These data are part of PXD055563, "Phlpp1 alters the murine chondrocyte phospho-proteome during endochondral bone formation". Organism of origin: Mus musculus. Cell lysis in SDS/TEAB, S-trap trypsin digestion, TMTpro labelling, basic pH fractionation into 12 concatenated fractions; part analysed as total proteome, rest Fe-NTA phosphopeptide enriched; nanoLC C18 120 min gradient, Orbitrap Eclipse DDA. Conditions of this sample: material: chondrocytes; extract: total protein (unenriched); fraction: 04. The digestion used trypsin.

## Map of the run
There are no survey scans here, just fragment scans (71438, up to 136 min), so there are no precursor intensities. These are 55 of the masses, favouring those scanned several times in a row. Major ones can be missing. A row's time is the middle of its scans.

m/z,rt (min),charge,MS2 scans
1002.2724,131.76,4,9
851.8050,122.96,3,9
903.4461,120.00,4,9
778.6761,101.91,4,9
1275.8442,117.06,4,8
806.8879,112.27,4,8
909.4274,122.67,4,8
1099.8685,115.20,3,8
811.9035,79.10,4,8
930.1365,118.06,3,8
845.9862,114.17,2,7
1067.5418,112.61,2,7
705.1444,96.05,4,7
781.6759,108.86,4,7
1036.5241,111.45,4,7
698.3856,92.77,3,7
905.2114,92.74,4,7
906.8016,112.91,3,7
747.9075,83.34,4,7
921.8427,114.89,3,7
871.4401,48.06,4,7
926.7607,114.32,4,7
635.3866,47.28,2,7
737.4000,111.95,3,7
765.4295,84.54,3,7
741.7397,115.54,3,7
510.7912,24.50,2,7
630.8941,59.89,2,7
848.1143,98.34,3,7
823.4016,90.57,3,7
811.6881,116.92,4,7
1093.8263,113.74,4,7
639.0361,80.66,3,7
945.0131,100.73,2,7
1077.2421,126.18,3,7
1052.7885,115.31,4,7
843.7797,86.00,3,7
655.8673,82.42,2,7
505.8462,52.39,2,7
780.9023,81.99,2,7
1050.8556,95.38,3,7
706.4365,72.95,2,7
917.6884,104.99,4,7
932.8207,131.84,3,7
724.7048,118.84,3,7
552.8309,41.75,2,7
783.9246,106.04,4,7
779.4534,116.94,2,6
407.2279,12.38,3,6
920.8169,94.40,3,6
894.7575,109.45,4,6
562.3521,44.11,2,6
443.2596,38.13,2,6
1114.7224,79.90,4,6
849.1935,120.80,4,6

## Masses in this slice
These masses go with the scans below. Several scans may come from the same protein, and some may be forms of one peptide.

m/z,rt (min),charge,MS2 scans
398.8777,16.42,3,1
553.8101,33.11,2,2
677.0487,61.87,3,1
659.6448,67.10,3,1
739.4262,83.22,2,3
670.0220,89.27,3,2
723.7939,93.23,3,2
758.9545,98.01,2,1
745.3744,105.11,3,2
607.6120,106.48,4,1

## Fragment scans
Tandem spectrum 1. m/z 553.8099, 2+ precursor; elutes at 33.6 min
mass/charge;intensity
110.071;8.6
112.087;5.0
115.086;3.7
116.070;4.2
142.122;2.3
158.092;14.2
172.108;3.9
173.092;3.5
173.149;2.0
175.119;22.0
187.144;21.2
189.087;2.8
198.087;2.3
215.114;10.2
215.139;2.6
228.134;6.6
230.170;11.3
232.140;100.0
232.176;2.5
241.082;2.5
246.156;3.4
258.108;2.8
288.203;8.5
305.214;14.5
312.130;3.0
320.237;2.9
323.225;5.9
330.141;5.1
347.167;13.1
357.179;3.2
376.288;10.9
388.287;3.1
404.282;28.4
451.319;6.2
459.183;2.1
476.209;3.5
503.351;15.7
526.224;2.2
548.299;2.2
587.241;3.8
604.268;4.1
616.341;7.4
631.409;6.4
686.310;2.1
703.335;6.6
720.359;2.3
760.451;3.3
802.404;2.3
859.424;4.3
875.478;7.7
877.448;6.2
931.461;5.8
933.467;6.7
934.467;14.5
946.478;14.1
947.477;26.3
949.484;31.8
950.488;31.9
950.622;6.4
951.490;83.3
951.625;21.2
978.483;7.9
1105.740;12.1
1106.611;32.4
Assignments: 112.087 immonium R-NH3, 158.092 y1-NH3+, 175.119 y1+, 215.114 y2-NH3+, 232.140 y2+, 305.214 whole tag, 330.141 y3-NH3+, 347.167 y3+, 357.179 internal VQE, 376.288 a1+, 404.282 b1+, 459.183 y4-NH3+, 476.209 y4+, 503.351 b2+, 587.241 y5-NH3+, 604.268 y5+, 631.409 b3+, 686.310 y6-NH3+, 703.335 y6+, 760.451 b4+, 875.478 b5+, 1106.611 p+
Possible sequences: {"[TMTpro]-VVQEDGR": 0.99}

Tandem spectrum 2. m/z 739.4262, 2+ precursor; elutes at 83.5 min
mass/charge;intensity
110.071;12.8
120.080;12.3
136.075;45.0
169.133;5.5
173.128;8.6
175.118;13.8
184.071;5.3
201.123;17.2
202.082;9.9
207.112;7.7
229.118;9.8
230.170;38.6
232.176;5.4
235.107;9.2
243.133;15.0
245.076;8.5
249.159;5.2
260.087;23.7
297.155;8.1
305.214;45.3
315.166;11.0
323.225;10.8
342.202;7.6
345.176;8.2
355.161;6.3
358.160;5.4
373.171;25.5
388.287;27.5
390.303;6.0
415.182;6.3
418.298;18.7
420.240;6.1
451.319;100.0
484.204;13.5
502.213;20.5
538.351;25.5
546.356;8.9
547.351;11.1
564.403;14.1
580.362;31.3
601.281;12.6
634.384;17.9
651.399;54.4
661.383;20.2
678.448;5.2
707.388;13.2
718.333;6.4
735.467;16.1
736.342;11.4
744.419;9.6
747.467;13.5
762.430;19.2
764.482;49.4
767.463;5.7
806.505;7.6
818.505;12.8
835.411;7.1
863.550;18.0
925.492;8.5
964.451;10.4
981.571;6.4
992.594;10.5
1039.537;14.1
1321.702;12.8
Assignments: 173.128 a2+, 201.123 b2+, 260.087 internal SGD, 305.214 whole tag, 342.202 internal LEV, 345.176 a4+, 355.161 b4-H2O+, 358.160 internal DLE, 373.171 b4+, 415.182 internal GDLE, 451.319 y1+, 580.362 y2+, 651.399 y3+, 764.482 y4+, 863.550 y5+, 992.594 y6+
Possible sequences: {"ISGDLEVLAEK[TMTpro]": 0.99}

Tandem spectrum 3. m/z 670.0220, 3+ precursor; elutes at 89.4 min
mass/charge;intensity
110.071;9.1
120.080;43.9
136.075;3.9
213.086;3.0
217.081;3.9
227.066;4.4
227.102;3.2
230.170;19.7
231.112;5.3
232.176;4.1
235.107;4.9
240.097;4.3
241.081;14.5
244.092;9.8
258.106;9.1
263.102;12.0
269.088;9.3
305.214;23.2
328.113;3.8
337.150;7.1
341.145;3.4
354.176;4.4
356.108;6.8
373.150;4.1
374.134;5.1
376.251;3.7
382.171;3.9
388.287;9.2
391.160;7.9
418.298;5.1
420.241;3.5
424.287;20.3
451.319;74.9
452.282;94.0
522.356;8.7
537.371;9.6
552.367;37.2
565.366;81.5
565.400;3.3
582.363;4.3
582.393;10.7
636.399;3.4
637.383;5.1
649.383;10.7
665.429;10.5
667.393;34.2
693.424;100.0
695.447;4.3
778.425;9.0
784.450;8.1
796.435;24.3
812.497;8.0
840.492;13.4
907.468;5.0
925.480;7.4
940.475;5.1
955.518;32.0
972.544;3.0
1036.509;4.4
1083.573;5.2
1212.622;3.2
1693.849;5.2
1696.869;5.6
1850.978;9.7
Assignments: 120.080 immonium F, 217.081 internal DT, 235.107 internal FD-CO, 240.097 internal QE-H2O, 244.092 internal DQ, 258.106 internal QE, 263.102 internal FD, 305.214 whole tag, 391.160 internal QFD, 424.287 a1+, 451.319 y1+, 452.282 b1+, 537.371 a2+, 552.367 y2+, 565.366 b2+, 649.383 y3-H2O+, 665.429 a3+, 667.393 y3+, 693.424 b3+, 778.425 y4-H2O+, 796.435 y4+, 812.497 a4+, 840.492 b4+, 907.468 y5-H2O+, 925.480 y5+, 955.518 b5+, 1036.509 y6-NH3+, 1083.573 b6+, 1212.622 b7+
Possible sequences: {"[TMTpro]-FIQFDQEEDTK[TMTpro]": 0.99}

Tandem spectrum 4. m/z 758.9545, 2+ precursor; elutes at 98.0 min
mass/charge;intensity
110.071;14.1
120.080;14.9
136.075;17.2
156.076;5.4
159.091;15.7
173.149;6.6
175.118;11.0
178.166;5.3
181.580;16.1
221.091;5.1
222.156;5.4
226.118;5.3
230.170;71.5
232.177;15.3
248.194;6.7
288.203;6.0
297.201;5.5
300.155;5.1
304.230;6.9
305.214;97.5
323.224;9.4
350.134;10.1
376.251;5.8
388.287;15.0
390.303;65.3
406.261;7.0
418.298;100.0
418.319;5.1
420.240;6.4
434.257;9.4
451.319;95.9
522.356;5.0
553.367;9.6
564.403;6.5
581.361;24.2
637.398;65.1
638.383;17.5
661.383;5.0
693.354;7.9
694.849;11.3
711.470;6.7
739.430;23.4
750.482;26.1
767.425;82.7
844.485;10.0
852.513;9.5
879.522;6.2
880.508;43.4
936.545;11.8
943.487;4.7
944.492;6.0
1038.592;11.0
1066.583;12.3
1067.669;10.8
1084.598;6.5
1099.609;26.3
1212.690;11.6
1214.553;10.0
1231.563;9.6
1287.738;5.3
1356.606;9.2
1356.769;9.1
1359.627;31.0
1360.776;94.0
Assignments: 136.075 immonium Y, 159.091 immonium W, 221.091 internal YG, 300.155 internal GEL, 305.214 whole tag, 350.134 internal YGE, 390.303 a1+, 418.298 b1+, 451.319 y1+, 553.367 a2+, 581.361 b2+, 637.398 y2+, 638.383 b3+, 739.430 a4+, 750.482 y3+, 767.425 b4+, 852.513 a5+, 879.522 y4+, 880.508 b5+, 936.545 y5+, 1038.592 a6+, 1066.583 b6+, 1099.609 y6+
Possible sequences: {"[TMTpro]-IYGELWK[TMTpro]": 0.99}

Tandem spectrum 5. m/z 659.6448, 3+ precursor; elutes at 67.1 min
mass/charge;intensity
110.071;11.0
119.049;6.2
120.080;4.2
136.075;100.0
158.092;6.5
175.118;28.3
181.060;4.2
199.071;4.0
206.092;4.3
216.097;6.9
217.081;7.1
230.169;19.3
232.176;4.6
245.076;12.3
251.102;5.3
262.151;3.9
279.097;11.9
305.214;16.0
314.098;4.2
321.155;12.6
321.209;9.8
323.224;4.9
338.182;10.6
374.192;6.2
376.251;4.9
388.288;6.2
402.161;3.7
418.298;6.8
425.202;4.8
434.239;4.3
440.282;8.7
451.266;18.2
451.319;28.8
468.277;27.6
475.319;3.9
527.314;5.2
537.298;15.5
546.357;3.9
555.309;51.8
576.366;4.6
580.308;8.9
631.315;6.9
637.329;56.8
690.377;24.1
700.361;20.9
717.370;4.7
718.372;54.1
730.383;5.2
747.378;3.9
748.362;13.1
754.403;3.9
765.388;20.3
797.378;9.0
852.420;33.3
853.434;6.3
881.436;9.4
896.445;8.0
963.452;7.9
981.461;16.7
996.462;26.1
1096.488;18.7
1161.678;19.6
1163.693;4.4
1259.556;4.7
Assignments: 136.075 immonium Y, 158.092 y1-NH3+, 175.118 y1+, 199.071 internal ES-H2O, 216.097 internal SQ, 217.081 internal ES, 245.076 internal DE, 251.102 internal SY, 279.097 internal YD, 305.214 whole tag, 321.155 y2-NH3+, 338.182 y2+, 374.192 y6-H2O++, 402.161 internal ESQG, 434.239 y3-NH3+, 440.282 a1+, 451.266 y3+, 468.277 b1+, 527.314 a2+, 537.298 b2-H2O+, 555.309 b2+, 580.308 y4+, 637.329 y5+, 690.377 a3+, 700.361 b3-H2O+, 718.372 b3+, 747.378 y6-H2O+, 748.362 y6-NH3+, 765.388 y6+, 852.420 y7+, 853.434 a4+, 881.436 b4+, 963.452 y8-H2O+, 981.461 y8+, 996.462 b5+, 1096.488 y9+, 1259.556 y10+
Possible sequences: {"[TMTpro]-YSYYDESQGEIYR": 0.99}

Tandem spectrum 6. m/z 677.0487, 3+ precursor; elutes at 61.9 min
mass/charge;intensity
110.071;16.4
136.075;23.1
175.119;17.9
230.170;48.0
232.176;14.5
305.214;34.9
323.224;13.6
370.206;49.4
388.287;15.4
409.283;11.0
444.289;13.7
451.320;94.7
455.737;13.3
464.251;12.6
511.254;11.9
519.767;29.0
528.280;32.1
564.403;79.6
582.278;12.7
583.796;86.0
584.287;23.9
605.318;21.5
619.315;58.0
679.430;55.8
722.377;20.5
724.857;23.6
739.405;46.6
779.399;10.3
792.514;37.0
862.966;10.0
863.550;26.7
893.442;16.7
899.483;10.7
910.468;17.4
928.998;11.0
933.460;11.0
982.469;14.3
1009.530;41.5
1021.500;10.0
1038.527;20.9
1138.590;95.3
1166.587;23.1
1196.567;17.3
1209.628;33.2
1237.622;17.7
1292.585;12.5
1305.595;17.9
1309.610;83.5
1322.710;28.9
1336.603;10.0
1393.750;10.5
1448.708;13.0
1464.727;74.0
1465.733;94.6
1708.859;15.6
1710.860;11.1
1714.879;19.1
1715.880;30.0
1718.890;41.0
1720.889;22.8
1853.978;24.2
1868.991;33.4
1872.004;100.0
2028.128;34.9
Assignments: 136.075 immonium Y, 305.214 whole tag, 370.206 b3++, 451.320 y1+, 455.737 b5++, 511.254 b6-NH3++, 519.767 b6++, 564.403 y2+, 583.796 b7++, 619.315 b8++, 679.430 y3+, 722.377 b3-NH3+, 724.857 b10-NH3++, 739.405 b3+, 779.399 b4-NH3+, 792.514 y4+, 863.550 y5+, 893.442 b5-NH3+, 910.468 b5+, 1021.500 b6-NH3+, 1038.527 b6+, 1138.590 a7+, 1166.587 b7+, 1209.628 a8+, 1237.622 b8+, 1448.708 b10-NH3+, 1465.733 b10+
Possible sequences: {"[TMTpro]-RYDGNQQALDLK[TMTpro]": 0.99}

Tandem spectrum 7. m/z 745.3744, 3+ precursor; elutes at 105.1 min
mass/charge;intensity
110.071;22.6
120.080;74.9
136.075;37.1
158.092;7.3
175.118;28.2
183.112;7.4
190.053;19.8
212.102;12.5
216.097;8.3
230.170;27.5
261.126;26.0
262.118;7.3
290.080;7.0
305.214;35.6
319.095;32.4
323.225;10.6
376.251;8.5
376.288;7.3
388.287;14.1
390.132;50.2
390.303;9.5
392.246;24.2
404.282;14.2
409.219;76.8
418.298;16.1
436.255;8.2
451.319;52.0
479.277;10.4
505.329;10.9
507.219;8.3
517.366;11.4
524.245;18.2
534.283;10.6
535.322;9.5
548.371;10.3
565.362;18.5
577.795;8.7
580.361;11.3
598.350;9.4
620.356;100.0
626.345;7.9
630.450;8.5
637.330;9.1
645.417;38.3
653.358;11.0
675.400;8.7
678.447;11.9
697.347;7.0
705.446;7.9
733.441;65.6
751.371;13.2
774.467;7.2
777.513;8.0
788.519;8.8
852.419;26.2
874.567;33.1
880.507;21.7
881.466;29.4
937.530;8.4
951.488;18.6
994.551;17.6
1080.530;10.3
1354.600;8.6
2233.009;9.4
Assignments: 120.080 immonium F, 136.075 immonium Y, 158.092 y1-NH3+, 175.118 y1+, 216.097 internal TN, 262.118 internal FN, 290.080 internal C[Carbamidomethyl]E, 305.214 whole tag, 392.246 b1+, 409.219 y3+, 505.329 b2+, 507.219 y4-NH3+, 524.245 y4+, 620.356 b3+, 637.330 y5+, 705.446 a4+, 733.441 b4+, 751.371 y6+, 852.419 y7+, 880.507 b5+, 951.488 y8+, 994.551 b6+, 1080.530 y9+, 1354.600 y11+
Possible sequences: {"[TMTpro]-SLDLFNC[Carbamidomethyl]EVTNLN[Deamidated]AYR": 0.99}

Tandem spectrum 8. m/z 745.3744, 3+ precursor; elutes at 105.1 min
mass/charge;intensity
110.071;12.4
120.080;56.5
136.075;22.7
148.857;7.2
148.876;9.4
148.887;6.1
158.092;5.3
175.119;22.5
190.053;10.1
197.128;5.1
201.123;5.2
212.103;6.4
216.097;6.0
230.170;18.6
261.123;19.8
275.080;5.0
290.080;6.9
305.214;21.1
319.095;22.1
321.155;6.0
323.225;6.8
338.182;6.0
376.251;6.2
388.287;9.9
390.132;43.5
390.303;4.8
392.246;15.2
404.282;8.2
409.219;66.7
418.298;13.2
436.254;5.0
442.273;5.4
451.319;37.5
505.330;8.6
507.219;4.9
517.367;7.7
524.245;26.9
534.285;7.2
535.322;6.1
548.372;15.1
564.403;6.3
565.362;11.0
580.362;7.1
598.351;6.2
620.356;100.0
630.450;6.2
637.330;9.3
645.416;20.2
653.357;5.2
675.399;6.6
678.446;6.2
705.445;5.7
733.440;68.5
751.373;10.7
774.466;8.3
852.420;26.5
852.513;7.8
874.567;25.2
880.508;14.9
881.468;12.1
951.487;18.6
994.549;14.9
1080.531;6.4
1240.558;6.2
The same precursor as scan 7 and at about the same time. Recurring here: scan 7's y1+, y3+, y4+, y5+, y6+, y7+, y8+ and y9+.
Assignments: 120.080 immonium F, 136.075 immonium Y, 158.092 y1-NH3+, 175.119 y1+, 201.123 internal VT, 216.097 internal TN, 275.080 internal NC[Carbamidomethyl], 290.080 internal C[Carbamidomethyl]E, 305.214 whole tag, 321.155 y2-NH3+, 338.182 y2+, 392.246 b1+, 409.219 y3+, 505.330 b2+, 507.219 y4-NH3+, 524.245 y4+, 620.356 b3+, 637.330 y5+, 705.445 a4+, 733.440 b4+, 751.373 y6+, 852.420 y7+, 852.513 a5+, 880.508 b5+, 951.487 y8+, 994.549 b6+, 1080.531 y9+, 1240.558 y10+
Possible sequences: {"[TMTpro]-SLDLFNC[Carbamidomethyl]EVTNLN[Deamidated]AYR": 0.99}

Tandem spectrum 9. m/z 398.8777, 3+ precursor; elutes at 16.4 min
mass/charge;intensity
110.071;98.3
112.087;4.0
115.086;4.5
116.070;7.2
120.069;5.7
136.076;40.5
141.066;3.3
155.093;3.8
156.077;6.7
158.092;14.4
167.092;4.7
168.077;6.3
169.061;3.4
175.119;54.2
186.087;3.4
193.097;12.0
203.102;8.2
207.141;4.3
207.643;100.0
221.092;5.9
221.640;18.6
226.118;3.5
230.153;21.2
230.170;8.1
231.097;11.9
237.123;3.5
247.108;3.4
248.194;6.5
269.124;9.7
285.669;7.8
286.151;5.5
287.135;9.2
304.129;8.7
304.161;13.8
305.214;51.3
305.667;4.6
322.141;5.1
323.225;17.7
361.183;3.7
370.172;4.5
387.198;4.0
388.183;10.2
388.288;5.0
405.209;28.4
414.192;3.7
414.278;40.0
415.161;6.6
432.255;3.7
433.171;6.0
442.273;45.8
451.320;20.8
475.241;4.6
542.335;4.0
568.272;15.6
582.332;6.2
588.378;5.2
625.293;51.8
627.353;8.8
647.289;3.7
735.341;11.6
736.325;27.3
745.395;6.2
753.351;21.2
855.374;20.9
Assignments: 110.071 immonium H, 112.087 immonium R-NH3, 136.076 immonium Y, 158.092 y1-NH3+, 175.119 y1+, 186.087 internal QG, 193.097 internal GY-CO, 203.102 internal TE-CO, 221.092 internal GY, 221.640 b1++, 231.097 internal TE, 285.669 b2++, 286.151 y2-H2O+, 287.135 y2-NH3+, 304.129 internal GYT-H2O, 304.161 y2+, 305.214 whole tag, 305.667 b3-NH3++, 322.141 internal GYT, 387.198 y3-H2O+, 388.183 y3-NH3+, 405.209 y3+, 414.278 a1+, 442.273 b1+, 542.335 a2+, 568.272 y4+, 625.293 y5+, 627.353 b3+, 735.341 y6-H2O+, 736.325 y6-NH3+, 753.351 y6+
Possible sequences: {"[TMTpro]-HQGYTER": 0.99}

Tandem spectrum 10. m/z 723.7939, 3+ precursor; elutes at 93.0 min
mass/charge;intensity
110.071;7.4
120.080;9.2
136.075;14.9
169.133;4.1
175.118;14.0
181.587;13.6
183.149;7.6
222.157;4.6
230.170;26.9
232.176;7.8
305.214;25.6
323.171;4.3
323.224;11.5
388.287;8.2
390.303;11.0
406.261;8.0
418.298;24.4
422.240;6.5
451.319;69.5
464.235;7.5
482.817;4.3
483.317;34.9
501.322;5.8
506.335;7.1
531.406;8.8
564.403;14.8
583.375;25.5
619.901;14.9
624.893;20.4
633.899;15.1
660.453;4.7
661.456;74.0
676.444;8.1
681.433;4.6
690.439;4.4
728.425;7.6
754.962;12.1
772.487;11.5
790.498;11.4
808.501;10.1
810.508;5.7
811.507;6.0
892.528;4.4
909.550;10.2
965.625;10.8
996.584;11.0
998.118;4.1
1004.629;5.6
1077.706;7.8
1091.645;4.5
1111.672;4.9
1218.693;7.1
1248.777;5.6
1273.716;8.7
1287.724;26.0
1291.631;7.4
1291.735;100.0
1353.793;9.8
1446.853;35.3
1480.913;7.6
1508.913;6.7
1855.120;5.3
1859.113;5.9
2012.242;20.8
Assignments: 305.214 whole tag, 390.303 a1+, 418.298 b1+, 451.319 y1+, 483.317 b3++, 564.403 y2+, 583.375 b5++, 624.893 b6-H2O++, 633.899 b6++, 661.456 y3+, 681.433 b7-H2O++, 690.439 b7++, 754.962 b8++, 772.487 y4-H2O+, 790.498 y4+, 965.625 b3+, 1004.629 y6+, 1248.777 b6-H2O+, 1480.913 a8+, 1508.913 b8+
Possible sequences: {"[TMTpro]-IK[TMTpro]DLSTIEPLK[TMTpro]": 0.70, "[TMTpro]-LK[TMTpro]DISTLEPLK[TMTpro]": 0.30}
Mass alone cannot separate the I and L versions.

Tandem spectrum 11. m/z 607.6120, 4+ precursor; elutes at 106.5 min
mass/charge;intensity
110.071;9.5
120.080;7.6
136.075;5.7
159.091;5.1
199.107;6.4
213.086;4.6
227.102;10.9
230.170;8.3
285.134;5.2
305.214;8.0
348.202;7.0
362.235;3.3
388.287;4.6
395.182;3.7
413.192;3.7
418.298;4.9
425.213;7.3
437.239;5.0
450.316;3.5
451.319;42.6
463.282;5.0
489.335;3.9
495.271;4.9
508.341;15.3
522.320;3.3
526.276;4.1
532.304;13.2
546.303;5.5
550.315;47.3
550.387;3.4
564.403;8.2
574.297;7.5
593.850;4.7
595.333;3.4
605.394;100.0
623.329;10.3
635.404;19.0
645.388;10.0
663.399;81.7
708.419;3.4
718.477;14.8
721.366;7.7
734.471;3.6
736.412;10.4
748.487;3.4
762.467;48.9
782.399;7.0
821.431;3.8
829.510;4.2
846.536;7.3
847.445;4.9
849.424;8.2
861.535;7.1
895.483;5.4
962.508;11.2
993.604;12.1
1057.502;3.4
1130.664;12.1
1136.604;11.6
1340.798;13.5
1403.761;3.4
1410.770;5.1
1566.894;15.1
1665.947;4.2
Assignments: 110.071 immonium H, 120.080 immonium F, 199.107 internal PE-CO, 227.102 internal PE, 285.134 internal HF, 305.214 whole tag, 348.202 internal PLH, 362.235 b1+, 413.192 internal HFQ, 437.239 internal PEPL, 451.319 y1+, 463.282 b2+, 495.271 internal PLHF, 508.341 y2+, 522.320 a3+, 526.276 internal LHFQ, 532.304 b3-H2O+, 550.315 b3+, 574.297 internal PEPLH, 605.394 y3+, 623.329 internal PLHFQ, 635.404 a4+, 645.388 b4-H2O+, 663.399 b4+, 718.477 y4+, 721.366 internal PEPLHF, 734.471 a5+, 736.412 internal PLHFQL, 762.467 b5+, 829.510 y5-NH3+, 846.536 y5+, 861.535 b6+, 993.604 y6+, 1130.664 y7+, 1340.798 y9+, 1566.894 y11+
Possible sequences: {"[TMTpro]-GTSIVVPEPLHFQLPGK[TMTpro]": 0.99}

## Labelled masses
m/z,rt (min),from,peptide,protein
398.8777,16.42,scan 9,[TMTpro]-HQGYTER,Ufsp2
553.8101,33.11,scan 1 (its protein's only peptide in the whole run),[TMTpro]-VVQEDGR,Ipo13 (rests on one peptide)
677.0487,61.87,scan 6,[TMTpro]-RYDGNQQALDLK[TMTpro],Nxf1
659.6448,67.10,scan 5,[TMTpro]-YSYYDESQGEIYR,Memo1
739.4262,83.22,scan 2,ISGDLEVLAEK[TMTpro],Anp32a (or a close relative)
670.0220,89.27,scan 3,[TMTpro]-FIQFDQEEDTK[TMTpro],Ufsp2
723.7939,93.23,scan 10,[TMTpro]-IK[TMTpro]DLSTIEPLK[TMTpro] (I or L uncertain),Anp32a (or a close relative)
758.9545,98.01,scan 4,[TMTpro]-IYGELWK[TMTpro],Memo1
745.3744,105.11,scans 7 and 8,[TMTpro]-SLDLFNC[Carbamidomethyl]EVTNLN[Deamidated]AYR,Anp32a
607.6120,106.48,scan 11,[TMTpro]-GTSIVVPEPLHFQLPGK[TMTpro],Ufsp2

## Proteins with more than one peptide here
- Scans 2, 7, 8 and 10: 3 peptides of Acidic leucine-rich nuclear phosphoprotein 32 family member A (Anp32a, O35381). These scans cover residues 76-86, 100-110 and 117-132 of its 247 residues. 2 of the peptides could also come from a close relative.
- Scans 3, 9 and 11: 3 peptides of Ufm1-specific protease 2 (Ufsp2, Q99K23). These scans cover residues 79-89, 182-198 and 308-314 of its 461 residues.
- Scans 4 and 5: 2 peptides of Protein MEMO1 (Memo1, Q91VH6). These scans cover residues 109-115 and 199-211 of its 297 residues.